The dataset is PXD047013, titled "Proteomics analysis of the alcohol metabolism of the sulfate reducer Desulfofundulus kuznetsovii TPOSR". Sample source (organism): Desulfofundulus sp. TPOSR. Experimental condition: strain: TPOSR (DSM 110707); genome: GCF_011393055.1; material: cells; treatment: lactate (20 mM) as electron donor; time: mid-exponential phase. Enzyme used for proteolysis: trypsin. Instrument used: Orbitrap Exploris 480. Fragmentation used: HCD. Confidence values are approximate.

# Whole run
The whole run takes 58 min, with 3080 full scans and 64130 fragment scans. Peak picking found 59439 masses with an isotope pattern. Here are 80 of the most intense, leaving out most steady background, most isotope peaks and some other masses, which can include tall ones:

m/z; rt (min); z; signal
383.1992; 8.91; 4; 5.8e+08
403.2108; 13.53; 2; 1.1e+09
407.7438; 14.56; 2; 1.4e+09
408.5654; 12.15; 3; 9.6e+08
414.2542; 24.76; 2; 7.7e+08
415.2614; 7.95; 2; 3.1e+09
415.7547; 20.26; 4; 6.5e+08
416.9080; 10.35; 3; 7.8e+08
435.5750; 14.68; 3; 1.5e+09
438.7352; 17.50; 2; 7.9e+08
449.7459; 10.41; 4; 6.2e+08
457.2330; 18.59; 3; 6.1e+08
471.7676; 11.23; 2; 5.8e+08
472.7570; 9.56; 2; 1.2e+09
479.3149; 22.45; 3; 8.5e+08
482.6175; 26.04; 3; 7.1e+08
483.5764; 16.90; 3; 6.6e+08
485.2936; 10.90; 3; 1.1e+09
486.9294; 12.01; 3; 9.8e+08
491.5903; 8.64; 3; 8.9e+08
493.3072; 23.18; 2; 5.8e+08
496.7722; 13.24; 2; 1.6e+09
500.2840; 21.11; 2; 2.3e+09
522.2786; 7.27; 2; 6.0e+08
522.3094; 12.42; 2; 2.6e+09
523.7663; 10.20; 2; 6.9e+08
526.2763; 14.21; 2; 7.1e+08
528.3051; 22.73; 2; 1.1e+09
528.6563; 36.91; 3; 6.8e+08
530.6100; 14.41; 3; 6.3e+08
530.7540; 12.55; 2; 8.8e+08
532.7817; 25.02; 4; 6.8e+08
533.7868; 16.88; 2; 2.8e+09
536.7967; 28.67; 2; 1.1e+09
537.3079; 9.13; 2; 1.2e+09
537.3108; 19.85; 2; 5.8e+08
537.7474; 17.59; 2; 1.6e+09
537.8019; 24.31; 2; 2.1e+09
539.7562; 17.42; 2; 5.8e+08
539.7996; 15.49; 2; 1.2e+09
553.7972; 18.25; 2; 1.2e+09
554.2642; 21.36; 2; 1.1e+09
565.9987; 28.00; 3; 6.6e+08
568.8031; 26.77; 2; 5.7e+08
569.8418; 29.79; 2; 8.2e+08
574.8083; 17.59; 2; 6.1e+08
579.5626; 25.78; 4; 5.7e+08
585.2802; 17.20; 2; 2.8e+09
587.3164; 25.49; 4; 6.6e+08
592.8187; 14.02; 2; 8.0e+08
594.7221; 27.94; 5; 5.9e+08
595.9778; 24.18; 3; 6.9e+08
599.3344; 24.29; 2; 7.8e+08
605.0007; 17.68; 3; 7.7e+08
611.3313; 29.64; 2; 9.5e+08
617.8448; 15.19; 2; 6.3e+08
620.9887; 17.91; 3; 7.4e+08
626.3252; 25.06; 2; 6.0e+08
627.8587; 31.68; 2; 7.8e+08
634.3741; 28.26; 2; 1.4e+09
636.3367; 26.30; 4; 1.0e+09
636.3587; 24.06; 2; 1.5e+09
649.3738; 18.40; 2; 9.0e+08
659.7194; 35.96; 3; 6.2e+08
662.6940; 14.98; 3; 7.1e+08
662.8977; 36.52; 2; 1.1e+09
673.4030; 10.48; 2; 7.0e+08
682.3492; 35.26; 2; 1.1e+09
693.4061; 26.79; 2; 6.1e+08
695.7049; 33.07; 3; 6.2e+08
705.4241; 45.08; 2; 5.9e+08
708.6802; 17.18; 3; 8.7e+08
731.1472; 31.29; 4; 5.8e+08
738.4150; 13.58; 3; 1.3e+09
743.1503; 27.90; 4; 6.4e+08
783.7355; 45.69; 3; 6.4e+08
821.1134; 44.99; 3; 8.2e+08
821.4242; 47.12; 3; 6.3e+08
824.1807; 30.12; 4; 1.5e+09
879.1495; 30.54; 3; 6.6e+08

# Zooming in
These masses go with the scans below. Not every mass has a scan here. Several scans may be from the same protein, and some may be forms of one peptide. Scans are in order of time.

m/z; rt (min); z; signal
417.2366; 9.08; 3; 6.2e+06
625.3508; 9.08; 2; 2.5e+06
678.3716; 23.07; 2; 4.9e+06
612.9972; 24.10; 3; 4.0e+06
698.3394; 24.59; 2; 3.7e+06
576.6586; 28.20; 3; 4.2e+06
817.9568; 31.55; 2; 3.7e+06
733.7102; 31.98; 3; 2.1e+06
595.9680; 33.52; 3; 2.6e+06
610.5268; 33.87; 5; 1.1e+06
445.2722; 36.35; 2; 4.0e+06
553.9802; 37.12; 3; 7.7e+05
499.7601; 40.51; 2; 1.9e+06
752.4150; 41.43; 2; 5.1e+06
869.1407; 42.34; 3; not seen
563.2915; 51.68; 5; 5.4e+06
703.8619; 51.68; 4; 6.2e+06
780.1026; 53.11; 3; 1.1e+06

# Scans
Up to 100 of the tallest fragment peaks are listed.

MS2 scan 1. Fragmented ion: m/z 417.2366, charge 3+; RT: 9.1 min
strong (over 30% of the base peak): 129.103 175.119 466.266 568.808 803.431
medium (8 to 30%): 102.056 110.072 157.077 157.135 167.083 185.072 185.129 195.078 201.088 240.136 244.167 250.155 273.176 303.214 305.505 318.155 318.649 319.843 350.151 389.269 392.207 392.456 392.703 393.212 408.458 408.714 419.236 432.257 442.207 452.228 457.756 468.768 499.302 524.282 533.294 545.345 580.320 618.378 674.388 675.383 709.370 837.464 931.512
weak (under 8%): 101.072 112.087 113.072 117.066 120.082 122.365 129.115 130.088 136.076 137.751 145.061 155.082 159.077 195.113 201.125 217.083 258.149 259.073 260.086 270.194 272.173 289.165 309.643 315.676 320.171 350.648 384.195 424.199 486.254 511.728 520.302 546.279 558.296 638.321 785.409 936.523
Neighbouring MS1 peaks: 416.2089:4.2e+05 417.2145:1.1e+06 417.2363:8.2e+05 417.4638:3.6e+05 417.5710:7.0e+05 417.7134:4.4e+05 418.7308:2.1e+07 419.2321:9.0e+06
Assignments: Imm-E 102.056, Imm-R-NH3 112.087, Imm-R 129.115, Imm-Y 136.076, a2 157.135, y1 175.119, b2 185.129, y3 289.165, y7^2 419.236, y4 452.228, y8^2 468.768, y9-H2O^2 524.282, y9^2 533.294, y10^2 568.808, y5 580.320, y6 709.370, y7 837.464, y8 936.523
Leading candidate: LAEVKEKYGGR, probability 99%
From: Thiosulfate reductase / polysulfide reductase chain A (SAMN02745219_00144, A0A1M6AHT1, Desulfofundulus thermosubterraneus)

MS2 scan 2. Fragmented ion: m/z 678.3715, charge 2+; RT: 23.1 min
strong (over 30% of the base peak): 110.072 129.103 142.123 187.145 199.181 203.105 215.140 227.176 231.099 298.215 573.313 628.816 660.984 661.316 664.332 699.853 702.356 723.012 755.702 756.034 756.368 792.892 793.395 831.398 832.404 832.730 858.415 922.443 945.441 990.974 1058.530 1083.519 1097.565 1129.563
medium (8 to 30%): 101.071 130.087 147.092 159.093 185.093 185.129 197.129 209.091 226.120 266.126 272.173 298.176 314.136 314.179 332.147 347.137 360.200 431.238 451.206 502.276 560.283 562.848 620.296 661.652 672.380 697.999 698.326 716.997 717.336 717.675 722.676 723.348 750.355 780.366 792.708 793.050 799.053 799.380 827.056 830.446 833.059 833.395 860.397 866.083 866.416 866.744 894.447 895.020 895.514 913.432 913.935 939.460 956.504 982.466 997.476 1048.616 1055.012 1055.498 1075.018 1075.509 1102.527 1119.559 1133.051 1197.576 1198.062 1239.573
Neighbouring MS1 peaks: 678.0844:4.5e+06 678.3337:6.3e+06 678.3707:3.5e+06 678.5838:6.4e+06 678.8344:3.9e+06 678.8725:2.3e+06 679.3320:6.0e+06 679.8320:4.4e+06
Assignments: a2 199.181, b2 227.176, b3 298.215, y4 360.200, y5 431.238, y6 502.276, y7 573.313, y8 702.356, y9 831.398, y9 isotope 832.404, y10 945.441, y11 1058.530, y12 1129.563
Leading candidate: LLALNEEAAAGGAR, probability 99%
From: Carbon-nitrogen hydrolase family protein (GFC01_06430, A0A6N7IPE7, Desulfofundulus thermobenzoicus)

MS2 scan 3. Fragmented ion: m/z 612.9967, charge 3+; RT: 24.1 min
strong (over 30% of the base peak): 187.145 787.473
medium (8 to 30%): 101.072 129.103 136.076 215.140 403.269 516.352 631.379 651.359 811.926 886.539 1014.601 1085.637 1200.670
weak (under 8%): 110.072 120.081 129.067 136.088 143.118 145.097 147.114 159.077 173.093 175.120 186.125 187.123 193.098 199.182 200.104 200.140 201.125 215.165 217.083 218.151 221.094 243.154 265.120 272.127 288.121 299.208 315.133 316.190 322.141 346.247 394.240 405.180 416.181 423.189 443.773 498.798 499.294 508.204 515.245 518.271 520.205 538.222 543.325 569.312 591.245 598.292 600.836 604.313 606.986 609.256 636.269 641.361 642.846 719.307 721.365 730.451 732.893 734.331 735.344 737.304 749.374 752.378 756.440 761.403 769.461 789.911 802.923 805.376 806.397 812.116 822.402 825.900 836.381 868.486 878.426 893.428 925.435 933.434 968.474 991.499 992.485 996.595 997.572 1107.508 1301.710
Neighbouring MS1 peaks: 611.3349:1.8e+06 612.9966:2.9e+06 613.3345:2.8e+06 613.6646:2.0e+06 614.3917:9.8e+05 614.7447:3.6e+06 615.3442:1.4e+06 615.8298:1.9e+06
Assignments: no ion series assigned
Leading candidate: no confident match

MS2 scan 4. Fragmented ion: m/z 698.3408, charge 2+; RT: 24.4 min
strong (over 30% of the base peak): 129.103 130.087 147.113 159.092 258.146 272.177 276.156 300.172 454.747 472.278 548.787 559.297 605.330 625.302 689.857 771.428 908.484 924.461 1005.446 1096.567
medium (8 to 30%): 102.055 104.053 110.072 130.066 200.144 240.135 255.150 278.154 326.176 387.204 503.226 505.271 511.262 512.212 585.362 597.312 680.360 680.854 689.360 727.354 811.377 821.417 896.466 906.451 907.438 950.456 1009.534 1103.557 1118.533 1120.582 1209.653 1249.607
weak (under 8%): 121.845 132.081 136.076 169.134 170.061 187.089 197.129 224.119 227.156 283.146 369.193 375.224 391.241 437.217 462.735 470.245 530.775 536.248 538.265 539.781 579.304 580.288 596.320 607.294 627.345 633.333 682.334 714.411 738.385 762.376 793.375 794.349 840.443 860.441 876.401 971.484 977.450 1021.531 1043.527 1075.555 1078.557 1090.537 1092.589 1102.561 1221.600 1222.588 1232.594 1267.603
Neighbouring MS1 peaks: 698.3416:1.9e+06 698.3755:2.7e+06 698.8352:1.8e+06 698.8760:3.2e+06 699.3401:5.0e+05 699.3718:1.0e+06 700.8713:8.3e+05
Assignments: Imm-E 102.055, Imm-M 104.053, y1-H2O 129.103, y1-NH3 130.087, Imm-Y 136.076, y1 147.113, Imm-W 159.092, y2 278.154, y3 391.241, b8^2 503.226, b4 536.248, y9^2 559.297, y7 860.441, b7 876.401, a8 977.450, b8 1005.446, a9 1090.537, b9 1118.533
Leading candidate: YDTRPGWEIMK, probability 99%
From: Thiosulfate reductase / polysulfide reductase chain A (SAMN02745219_00144, A0A1M6AHT1, Desulfofundulus thermosubterraneus)

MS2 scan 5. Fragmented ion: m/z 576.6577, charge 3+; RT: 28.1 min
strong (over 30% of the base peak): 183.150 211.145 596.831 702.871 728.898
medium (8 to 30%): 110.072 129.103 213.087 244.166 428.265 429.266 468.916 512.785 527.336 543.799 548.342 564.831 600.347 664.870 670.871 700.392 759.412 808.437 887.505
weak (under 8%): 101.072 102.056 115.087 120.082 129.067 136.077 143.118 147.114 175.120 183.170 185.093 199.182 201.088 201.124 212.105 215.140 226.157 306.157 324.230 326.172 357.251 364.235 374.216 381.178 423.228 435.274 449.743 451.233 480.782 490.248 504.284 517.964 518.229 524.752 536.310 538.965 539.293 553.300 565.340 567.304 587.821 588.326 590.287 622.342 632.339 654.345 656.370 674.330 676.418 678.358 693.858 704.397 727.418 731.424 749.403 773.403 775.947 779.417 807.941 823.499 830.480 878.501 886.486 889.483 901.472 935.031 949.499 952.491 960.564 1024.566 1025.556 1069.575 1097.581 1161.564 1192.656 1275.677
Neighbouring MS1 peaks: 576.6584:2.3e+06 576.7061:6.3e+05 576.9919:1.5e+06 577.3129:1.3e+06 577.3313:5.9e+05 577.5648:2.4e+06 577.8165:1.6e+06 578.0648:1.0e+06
Assignments: Imm-Q 101.072, Imm-H 110.072, y1-H2O 129.103, y1 147.114, a2 183.150, internal-PD-CO 185.093, b2 211.145, internal-PD 213.087, y2-H2O 226.157, y2 244.166, internal-PAH 306.157, b3 324.230, internal-LPD 326.172, y3 357.251, internal-PDPA 381.178, internal-PLPD 423.228, b9^2 449.743, y13^3 468.916, y4 504.284, y9^2 512.785, b5 536.310, y15^3 538.965, y11-CH4SO^2 564.831, y11^2 596.831, y12-CH4SO^2 622.342, y5 632.339, y12^2 654.345, y13-CH4SO^2 670.871, y13^2 702.871, b7 704.397, y14-CH4SO^2 727.418, y14^2 759.412, y15^2 807.941, y15^2 isotope 808.437, y7 830.480, y8 887.505, y9-CH4SO 960.564, y9 1024.566, y11 1192.656
Leading candidate: LPLPDPAHGVVQM[+15.9949]LPK, probability 99%
From: Thiosulfate reductase / polysulfide reductase chain A (SAMN02745219_00144, A0A1M6AHT1, Desulfofundulus thermosubterraneus)

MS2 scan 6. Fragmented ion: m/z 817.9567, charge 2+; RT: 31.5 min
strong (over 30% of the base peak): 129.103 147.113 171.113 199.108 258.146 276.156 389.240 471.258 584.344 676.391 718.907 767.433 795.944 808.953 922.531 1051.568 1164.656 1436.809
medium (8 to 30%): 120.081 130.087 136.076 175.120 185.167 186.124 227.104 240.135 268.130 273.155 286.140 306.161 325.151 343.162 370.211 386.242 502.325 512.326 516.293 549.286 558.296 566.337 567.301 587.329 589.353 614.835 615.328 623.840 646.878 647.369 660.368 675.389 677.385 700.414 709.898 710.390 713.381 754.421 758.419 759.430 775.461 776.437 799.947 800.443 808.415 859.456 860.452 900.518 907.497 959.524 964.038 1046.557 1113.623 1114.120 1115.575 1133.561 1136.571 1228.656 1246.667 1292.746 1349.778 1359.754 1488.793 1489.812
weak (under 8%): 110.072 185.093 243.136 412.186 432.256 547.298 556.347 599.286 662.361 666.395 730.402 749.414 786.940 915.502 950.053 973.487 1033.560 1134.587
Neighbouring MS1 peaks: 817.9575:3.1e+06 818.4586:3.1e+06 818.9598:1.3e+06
Assignments: Imm-F 120.081, y1-H2O 129.103, y1-NH3 130.087, y1 147.113, a2 171.113, internal-PS 185.093, internal-GK 186.124, b2 199.108, internal-IE 243.136, a3 258.146, b3-H2O 268.130, internal-SGK 273.155, y2 276.156, b3 286.140, b4-H2O 325.151, b4 343.162, internal-PSGK 370.211, internal-SGKI 386.242, y3 389.240, b5 471.258, y4 502.325, a6 556.347, b11-H2O^2 558.296, b6-H2O 566.337, b11^2 567.301, b6 584.344, y5 589.353, b12-H2O^2 614.835, b12-NH3^2 615.328, b12^2 623.840, y11^2 646.878, y12^2 675.389, y6 676.391, y13-H2O^2 709.898, y13-NH3^2 710.390, b7 713.381, y13^2 718.907, y14^2 767.433, y7 775.461, precursor-H2O^2 808.953, b8 860.452, y8 922.531, b9 959.524, y9-H2O 1033.560, b10 1046.557, y9 1051.568, b11-H2O 1115.575, y10 1164.656, b12-H2O 1228.656, b12 1246.667, y11 1292.746, y12 1349.778, b13 1359.754, y13 1436.809, b14 1488.793
Leading candidate: TPSGKIEFVSSLLEK, probability 99%
From: Thiosulfate reductase / polysulfide reductase chain A (SAMN02745219_00144, A0A1M6AHT1, Desulfofundulus thermosubterraneus)

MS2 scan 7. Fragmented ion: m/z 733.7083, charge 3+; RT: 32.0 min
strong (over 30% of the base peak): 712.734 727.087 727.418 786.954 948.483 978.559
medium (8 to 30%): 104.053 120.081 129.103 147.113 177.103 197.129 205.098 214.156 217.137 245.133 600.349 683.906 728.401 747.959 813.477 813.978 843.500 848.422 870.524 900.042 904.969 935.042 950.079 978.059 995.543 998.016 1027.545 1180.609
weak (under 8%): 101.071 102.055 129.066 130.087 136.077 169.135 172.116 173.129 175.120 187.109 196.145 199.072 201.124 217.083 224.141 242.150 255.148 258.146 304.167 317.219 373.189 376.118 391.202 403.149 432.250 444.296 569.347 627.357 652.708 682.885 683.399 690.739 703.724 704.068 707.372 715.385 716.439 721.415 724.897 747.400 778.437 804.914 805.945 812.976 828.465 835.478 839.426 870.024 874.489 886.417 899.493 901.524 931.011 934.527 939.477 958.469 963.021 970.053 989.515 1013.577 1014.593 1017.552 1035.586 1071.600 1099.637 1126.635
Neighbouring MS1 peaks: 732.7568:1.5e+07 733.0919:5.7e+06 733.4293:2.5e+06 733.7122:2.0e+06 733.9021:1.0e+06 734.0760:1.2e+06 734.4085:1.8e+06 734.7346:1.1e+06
Assignments: Imm-E 102.055, Imm-F 120.081, y1-H2O 129.103, y1-NH3 130.087, Imm-Y 136.077, y1 147.113, a2 177.103, b2 205.098, b3 304.167, y3 317.219, b4-H2O 373.189, b4 391.202, internal-SDEA 403.149, y4 432.250, y6 716.439, y12^2 747.400, y13^2 804.914, y14-H2O^2 839.426, y14^2 848.422, y15^2 904.969, y16-H2O^2 939.477, y16^2 948.483, y17-NH3^2 989.515, y17^2 998.016, y8 1017.552, y9 1180.609
Leading candidate: GFVSLSDEAIYWDRKDGIK, probability 99%
From: Thiosulfate reductase / polysulfide reductase chain A (SAMN02745219_00144, A0A1M6AHT1, Desulfofundulus thermosubterraneus)

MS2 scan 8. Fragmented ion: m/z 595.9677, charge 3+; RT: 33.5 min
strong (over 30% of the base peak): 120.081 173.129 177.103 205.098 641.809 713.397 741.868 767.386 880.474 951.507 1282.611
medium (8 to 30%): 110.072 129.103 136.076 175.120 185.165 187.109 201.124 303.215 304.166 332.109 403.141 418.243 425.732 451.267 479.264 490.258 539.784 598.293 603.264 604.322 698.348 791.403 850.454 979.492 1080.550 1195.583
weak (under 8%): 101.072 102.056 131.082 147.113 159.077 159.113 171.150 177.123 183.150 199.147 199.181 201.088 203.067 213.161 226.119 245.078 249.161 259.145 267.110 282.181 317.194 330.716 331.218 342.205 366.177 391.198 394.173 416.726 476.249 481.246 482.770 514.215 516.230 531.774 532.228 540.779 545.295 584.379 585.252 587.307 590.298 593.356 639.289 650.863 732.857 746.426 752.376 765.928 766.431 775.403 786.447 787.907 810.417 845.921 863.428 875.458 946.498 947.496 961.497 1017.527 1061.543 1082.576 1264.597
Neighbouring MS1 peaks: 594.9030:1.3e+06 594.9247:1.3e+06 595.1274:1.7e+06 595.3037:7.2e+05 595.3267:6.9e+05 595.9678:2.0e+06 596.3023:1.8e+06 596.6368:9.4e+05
Against scan 7, the neutral mass is about 413.22 Da lighter. The peaks in common include that scan's b2, b3, b4 and y1. Shifted by that mass, divided by the ion's charge: scan 7's y6 to 303.215 (y2 here), y8 to 604.322 (y4 here), y9 to 767.386 (y5 here), y12^2 to 540.779 (y8^2 here), y13^2 to 598.293 (y9^2 here).
Assignments: Imm-E 102.056, Imm-F 120.081, y1-H2O 129.103, Imm-Y 136.076, y1 147.113, internal-VS-CO 159.113, internal-SL-CO 173.129, a2 177.103, internal-VS 187.109, internal-EA 201.088, internal-SL 201.124, internal-SD 203.067, b2 205.098, internal-DE 245.078, y2 303.215, b3 304.166, internal-SDE 332.109, b4 391.198, y3 418.243, y8-H2O^2 531.774, y8^2 540.779, y9^2 598.293, y4 604.322, y10^2 641.809, y11^2 698.348, y12-H2O^2 732.857, y12^2 741.868, y5 767.386, y13^2 791.403, y6 880.474, y7 951.507, y8 1080.550, y9 1195.583, y10-H2O 1264.597, y10 1282.611
Leading candidate: GFVSLSDEAIYWDRK, probability 99%
From: Thiosulfate reductase / polysulfide reductase chain A (SAMN02745219_00144, A0A1M6AHT1, Desulfofundulus thermosubterraneus)

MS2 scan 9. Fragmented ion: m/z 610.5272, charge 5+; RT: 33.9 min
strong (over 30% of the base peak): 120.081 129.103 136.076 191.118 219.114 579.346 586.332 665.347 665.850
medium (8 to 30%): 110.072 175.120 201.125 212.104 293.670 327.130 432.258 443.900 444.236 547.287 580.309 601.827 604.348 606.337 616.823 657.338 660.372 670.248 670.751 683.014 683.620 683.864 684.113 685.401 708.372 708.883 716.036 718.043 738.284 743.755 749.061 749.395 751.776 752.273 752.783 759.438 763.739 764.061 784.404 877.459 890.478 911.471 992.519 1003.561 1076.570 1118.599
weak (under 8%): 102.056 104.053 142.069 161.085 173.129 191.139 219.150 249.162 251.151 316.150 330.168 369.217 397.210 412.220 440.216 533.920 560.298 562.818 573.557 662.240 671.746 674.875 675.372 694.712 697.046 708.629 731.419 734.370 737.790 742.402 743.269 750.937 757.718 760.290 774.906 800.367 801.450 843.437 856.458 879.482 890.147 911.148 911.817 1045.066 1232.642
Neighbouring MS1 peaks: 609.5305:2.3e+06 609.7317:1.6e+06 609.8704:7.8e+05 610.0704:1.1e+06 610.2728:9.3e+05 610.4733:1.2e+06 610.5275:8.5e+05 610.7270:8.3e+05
Assignments: Imm-E 102.056, Imm-M 104.053, Imm-H 110.072, Imm-F 120.081, y1 175.120, a2 191.118, b2 219.114, y5^2 293.670, internal-VTD 316.150, internal-TDL 330.168, internal-PEAV 397.210, internal-PVQS 412.220, y5 586.332, y11^2 606.337, y12^2 674.875, y12^2 isotope 675.372, y6 685.401, y19^3 718.043, y13^2 731.419, y20^3 763.739, y23^3 877.459, b8-H2O 879.482, y24^3 911.148, y19^2 1076.570
Leading candidate: AFVTDLIHPEAVFM[+15.9949]LHGFGHKVPVQSR, probability 90%
From: Thiosulfate reductase / polysulfide reductase chain A (SAMN02745219_00144, A0A1M6AHT1, Desulfofundulus thermosubterraneus)

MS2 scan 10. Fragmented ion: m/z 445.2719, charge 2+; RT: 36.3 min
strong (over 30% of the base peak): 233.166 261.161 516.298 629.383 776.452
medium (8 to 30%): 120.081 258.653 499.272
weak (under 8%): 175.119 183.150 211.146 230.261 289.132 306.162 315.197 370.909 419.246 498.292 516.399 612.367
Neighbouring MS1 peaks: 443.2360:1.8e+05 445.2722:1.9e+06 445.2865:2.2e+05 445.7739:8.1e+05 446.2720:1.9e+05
Assignments: Imm-F 120.081, y1 175.119, internal-LP-CO 183.150, internal-LP 211.146, a2 233.166, y4^2 258.653, b2 261.161, y2-NH3 289.132, y2 306.162, y5^2 315.197, y3 419.246, y4-NH3 499.272, y4 516.298, y5 629.383, y6 776.452
Leading candidate: IFLPLMR, probability 99%
From: 4-hydroxy-3-polyprenylbenzoate decarboxylase (SAMN02745219_02523, A0A1M6J693, Desulfofundulus thermosubterraneus)

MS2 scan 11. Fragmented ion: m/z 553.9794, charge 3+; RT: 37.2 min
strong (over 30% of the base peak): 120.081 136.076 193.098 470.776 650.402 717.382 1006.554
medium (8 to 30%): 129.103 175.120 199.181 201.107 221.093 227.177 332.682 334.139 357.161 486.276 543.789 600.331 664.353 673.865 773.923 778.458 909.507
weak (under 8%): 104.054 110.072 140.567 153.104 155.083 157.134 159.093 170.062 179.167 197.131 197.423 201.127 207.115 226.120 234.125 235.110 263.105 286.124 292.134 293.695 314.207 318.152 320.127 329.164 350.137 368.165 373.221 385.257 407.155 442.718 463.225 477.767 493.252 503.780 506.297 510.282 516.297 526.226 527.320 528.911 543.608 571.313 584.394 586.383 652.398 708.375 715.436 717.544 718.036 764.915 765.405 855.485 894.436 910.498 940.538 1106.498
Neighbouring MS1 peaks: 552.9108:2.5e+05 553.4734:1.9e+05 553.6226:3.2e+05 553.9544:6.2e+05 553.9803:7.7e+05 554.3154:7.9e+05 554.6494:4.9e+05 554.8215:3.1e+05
Assignments: Imm-F 120.081, y1 175.120, a2 199.181, b2 227.177, y5^2 293.695, b3 314.207, y9^2 486.276, y10^2 543.789, y5 586.383, y11^2 600.331, y12^2 673.865, y13-H2O^2 708.375, y13^2 717.382, y14-H2O^2 764.915, y14-NH3^2 765.405, y14^2 773.923
Leading candidate: ILSFLDQAADLAARR, probability 99%
From: Carbon-nitrogen hydrolase family protein (GFC01_06430, A0A6N7IPE7, Desulfofundulus thermobenzoicus)

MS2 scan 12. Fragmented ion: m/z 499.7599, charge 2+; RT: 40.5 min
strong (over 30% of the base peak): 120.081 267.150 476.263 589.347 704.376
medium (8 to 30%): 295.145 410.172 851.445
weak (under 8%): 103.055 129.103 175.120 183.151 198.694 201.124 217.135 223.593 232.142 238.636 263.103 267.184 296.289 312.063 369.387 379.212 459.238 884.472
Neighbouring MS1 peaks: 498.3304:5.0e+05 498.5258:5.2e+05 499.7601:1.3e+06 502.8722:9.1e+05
Assignments: Imm-F 120.081, y1 175.120, y2 232.142, y4^2 238.636, internal-FD 263.103, a2 267.150, b2 295.145, y3 379.212, b3 410.172, y4-NH3 459.238, y4 476.263, y5 589.347, y6 704.376, y7 851.445
Leading candidate: FFDLPFGR, probability 99%
From: Carbon-nitrogen hydrolase family protein (GFC01_06430, A0A6N7IPE7, Desulfofundulus thermobenzoicus)

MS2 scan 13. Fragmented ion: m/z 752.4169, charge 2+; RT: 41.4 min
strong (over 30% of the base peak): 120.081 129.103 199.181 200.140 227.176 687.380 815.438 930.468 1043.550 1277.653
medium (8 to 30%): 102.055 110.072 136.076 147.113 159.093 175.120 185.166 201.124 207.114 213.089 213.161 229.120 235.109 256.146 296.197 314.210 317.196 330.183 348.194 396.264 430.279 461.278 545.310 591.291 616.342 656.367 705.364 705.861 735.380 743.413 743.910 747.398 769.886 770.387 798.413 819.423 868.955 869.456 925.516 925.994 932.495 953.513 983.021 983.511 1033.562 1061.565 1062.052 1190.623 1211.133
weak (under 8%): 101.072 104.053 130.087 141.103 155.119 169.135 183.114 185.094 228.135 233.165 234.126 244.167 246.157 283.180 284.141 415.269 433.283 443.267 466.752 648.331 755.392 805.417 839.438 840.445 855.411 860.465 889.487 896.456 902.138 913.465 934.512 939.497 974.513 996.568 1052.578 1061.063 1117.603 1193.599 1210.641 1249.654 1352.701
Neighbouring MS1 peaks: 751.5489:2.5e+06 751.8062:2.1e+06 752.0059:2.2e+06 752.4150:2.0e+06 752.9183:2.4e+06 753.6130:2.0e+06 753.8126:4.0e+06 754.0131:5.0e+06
Relative to scan 11, the neutral mass is about 156.10 Da lighter. Shared peaks include scan 11's b2, b3 and y1. Shifted by that mass: that scan's y5 to 430.279 (y4 here).
Assignments: Imm-Q 101.072, Imm-F 120.081, y1 175.120, internal-LS-H2O 183.114, a2 199.181, internal-LS 201.124, internal-SF-CO 207.114, b2 227.176, internal-LD 229.120, internal-SF 235.109, y2 246.157, b3-H2O 296.197, b3 314.210, y3 317.196, internal-LSF-H2O 330.183, internal-LSF 348.194, y4 430.279, a4 433.283, b4-H2O 443.267, b4 461.278, y5 545.310, y6 616.342, y7 687.380, precursor-H2O^2 743.413, precursor-NH3^2 743.910, y8-NH3 798.413, y8 815.438, y9 930.468, y10 1043.550, y11 1190.623, y12 1277.653
Leading candidate: ILSFLDQAADLAAR, probability 99%
From: Carbon-nitrogen hydrolase family protein (GFC01_06430, A0A6N7IPE7, Desulfofundulus thermobenzoicus)

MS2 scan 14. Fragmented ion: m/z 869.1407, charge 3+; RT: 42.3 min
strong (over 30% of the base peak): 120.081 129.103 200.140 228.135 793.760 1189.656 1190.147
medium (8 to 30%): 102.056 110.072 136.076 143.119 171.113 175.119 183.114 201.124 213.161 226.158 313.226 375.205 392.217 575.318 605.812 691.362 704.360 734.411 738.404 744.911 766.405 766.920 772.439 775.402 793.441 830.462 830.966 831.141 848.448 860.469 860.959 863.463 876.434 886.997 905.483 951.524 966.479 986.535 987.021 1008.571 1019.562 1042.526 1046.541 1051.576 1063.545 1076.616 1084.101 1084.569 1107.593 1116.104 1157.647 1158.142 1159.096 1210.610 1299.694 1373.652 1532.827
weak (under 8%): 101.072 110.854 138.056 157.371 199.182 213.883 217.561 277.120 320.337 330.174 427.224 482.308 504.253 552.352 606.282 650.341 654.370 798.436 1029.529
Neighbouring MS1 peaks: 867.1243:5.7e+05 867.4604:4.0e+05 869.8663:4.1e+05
Assignments: Imm-Q 101.072, Imm-E 102.056, Imm-F 120.081, y1-H2O 129.103, a2 200.140, b2 228.135, b3 375.205, y4 392.217, b4 504.253, y7 691.362, b6 704.360, y14-CH4SO^2 734.411, y14^2 766.405, y15^2 830.462, y15^2 isotope 830.966, precursor-NH3^3 863.463, y16^2 886.997, y17^2 951.524, y19^2 1051.576, y20-CH4SO^2 1084.101, b19^2 1107.593, y20^2 1116.104, y21-CH4SO^2 1157.647, y21-CH4SO^2 isotope 1158.142, y21^2 1189.656
Leading candidate: NIFESLELKPVKQLM[+15.9949]QALDSGTK, probability 90%
From: Thiosulfate reductase / polysulfide reductase chain A (SAMN02745219_00144, A0A1M6AHT1, Desulfofundulus thermosubterraneus)

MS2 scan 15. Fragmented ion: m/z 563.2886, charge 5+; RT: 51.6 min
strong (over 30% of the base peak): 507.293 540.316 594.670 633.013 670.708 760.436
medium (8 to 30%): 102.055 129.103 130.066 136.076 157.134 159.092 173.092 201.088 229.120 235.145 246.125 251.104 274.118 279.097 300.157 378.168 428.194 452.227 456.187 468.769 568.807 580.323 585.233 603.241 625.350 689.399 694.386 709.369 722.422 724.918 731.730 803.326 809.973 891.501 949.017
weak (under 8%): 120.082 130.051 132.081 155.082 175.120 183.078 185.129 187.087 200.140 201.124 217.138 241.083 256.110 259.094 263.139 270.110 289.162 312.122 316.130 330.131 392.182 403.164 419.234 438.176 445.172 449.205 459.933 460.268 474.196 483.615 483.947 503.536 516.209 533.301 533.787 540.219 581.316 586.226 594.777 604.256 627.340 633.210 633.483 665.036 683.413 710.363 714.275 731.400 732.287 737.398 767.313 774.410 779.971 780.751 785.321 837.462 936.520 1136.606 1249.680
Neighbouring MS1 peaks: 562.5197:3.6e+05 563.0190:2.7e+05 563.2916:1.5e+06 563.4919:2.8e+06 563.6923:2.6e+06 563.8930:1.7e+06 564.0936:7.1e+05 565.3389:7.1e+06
Compared with scan 1, the neutral mass is about 1562.72 Da heavier. Recurring here: that scan's y3, y4, y5, y6, y7, y7^2, y8^2 and y10^2.
Assignments: a1 102.055, Imm-Y 136.076, internal-AL-CO 157.134, Imm-W 159.092, a2 173.092, y1 175.120, b2-H2O 183.078, internal-AL 185.129, internal-AK 200.140, b2 201.088, internal-LD-CO 201.124, internal-LD 229.120, internal-YV-CO 235.145, internal-EE-H2O 241.083, internal-SW-CO 246.125, internal-DY-CO 251.104, internal-SW-H2O 256.110, internal-EE 259.094, internal-YV 263.139, b3-H2O 270.110, internal-SW 274.118, internal-DY 279.097, y3 289.162, internal-ALD 300.157, internal-EEA-H2O 312.122, internal-WE 316.130, internal-EEA 330.131, internal-DYV 378.168, internal-LDY 392.182, internal-SWE 403.164, y7^2 419.234, internal-WEE 445.172, internal-DYVA 449.205, y4 452.227, b4-H2O 456.187, y12^3 459.933, y12^3 isotope 460.268, y8^2 468.769, b4 474.196, y13^3 483.615, y13^3 isotope 483.947, y14^3 507.293, internal-WEEA 516.209, y15^3 540.316, y10^2 568.807, y5 580.323, b5-H2O 585.233, y16^3 594.670, b5 603.241, y11^2 625.350, y17^3 633.013, y18^3 670.708, y12^2 689.399, y19^3 694.386, y6 709.369, b6-H2O 714.275, y13^2 724.918, b6 732.287, y20^3 737.398, y14^2 760.436, b7 803.326, y15^2 809.973, y7 837.462, y16^2 891.501, y17^2 949.017, y10 1136.606
Leading candidate: EASWEEALDYVAAKLAEVKEKYGGR, probability 99%
From: Thiosulfate reductase / polysulfide reductase chain A (SAMN02745219_00144, A0A1M6AHT1, Desulfofundulus thermosubterraneus)

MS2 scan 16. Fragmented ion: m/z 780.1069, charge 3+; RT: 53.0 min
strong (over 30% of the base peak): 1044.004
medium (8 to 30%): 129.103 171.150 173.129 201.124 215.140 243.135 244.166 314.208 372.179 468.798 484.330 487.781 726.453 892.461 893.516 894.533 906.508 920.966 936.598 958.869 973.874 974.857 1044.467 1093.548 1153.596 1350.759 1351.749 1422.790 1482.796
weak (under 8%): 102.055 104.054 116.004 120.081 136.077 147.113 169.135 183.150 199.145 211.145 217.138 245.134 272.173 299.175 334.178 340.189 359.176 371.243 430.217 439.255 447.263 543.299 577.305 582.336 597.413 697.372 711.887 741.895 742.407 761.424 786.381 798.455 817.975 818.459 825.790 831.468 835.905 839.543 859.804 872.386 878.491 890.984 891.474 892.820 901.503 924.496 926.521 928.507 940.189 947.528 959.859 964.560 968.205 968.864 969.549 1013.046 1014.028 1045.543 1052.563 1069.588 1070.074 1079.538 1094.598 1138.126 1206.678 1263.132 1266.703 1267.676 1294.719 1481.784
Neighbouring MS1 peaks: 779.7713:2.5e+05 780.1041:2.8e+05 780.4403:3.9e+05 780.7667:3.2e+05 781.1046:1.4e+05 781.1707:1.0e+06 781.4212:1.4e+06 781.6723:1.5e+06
Assignments: Imm-E 102.055, Imm-M 104.054, Imm-F 120.081, y1-H2O 129.103, y1 147.113, a2 173.129, b2 201.124, b3 314.208, y8^2 447.263, y17^2 890.984, y8 893.516, y18^2 947.528, y9 964.560, y19^2 1013.046, b10 1045.543, y20^2 1069.588, y11 1206.678, y13 1350.759, y14 1481.784, y14 isotope 1482.796
Leading candidate: SIIMLN[+0.9840]ALMGSIEAPGGLFFKK, probability 60%
From: Thiosulfate reductase / polysulfide reductase chain A (SAMN02745219_00144, A0A1M6AHT1, Desulfofundulus thermosubterraneus), if the peptide is right

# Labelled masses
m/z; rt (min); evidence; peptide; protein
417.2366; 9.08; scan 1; LAEVKEKYGGR; Thiosulfate reductase / polysulfide reductase chain A (A0A1M6AHT1)
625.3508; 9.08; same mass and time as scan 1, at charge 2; LAEVKEKYGGR; Thiosulfate reductase / polysulfide reductase chain A (A0A1M6AHT1)
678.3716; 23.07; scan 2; LLALNEEAAAGGAR; Carbon-nitrogen hydrolase family protein (A0A6N7IPE7)
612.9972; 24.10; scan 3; unassigned; -
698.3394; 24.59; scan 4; YDTRPGWEIMK; Thiosulfate reductase / polysulfide reductase chain A (A0A1M6AHT1)
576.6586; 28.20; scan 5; LPLPDPAHGVVQM[+15.9949]LPK; Thiosulfate reductase / polysulfide reductase chain A (A0A1M6AHT1)
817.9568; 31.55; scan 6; TPSGKIEFVSSLLEK; Thiosulfate reductase / polysulfide reductase chain A (A0A1M6AHT1)
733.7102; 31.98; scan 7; GFVSLSDEAIYWDRKDGIK; Thiosulfate reductase / polysulfide reductase chain A (A0A1M6AHT1)
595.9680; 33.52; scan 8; GFVSLSDEAIYWDRK; Thiosulfate reductase / polysulfide reductase chain A (A0A1M6AHT1)
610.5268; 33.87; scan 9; AFVTDLIHPEAVFM[+15.9949]LHGFGHKVPVQSR; Thiosulfate reductase / polysulfide reductase chain A (A0A1M6AHT1)
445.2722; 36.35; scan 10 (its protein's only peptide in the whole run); IFLPLMR; 4-hydroxy-3-polyprenylbenzoate decarboxylase (A0A1M6J693) (rests on one peptide)
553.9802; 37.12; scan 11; ILSFLDQAADLAARR; Carbon-nitrogen hydrolase family protein (A0A6N7IPE7)
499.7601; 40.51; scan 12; FFDLPFGR; Carbon-nitrogen hydrolase family protein (A0A6N7IPE7)
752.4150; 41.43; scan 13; ILSFLDQAADLAAR; Carbon-nitrogen hydrolase family protein (A0A6N7IPE7)
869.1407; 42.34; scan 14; NIFESLELKPVKQLM[+15.9949]QALDSGTK; Thiosulfate reductase / polysulfide reductase chain A (A0A1M6AHT1)
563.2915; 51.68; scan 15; EASWEEALDYVAAKLAEVKEKYGGR; Thiosulfate reductase / polysulfide reductase chain A (A0A1M6AHT1)
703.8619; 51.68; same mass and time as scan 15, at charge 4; EASWEEALDYVAAKLAEVKEKYGGR; Thiosulfate reductase / polysulfide reductase chain A (A0A1M6AHT1)
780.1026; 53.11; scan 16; SIIMLN[+0.9840]ALMGSIEAPGGLFFKK (uncertain); Thiosulfate reductase / polysulfide reductase chain A (A0A1M6AHT1), if the peptide is right

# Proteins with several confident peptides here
- Scans 1, 4, 5, 6, 7, 8, 9, 14 and 15: 9 peptides of Thiosulfate reductase / polysulfide reductase chain A (SAMN02745219_00144, A0A1M6AHT1, Desulfofundulus thermosubterraneus). These scans cover residues 76-100, 169-191, 361-376, 467-477, 516-534, 537-551 and 632-658 of its 694 residues. Scan 16 may belong here too.
- Scans 2, 11, 12 and 13: 4 peptides of Carbon-nitrogen hydrolase family protein (GFC01_06430, A0A6N7IPE7, Desulfofundulus thermobenzoicus). These scans cover residues 26-39, 313-327 and 427-434 of its 558 residues.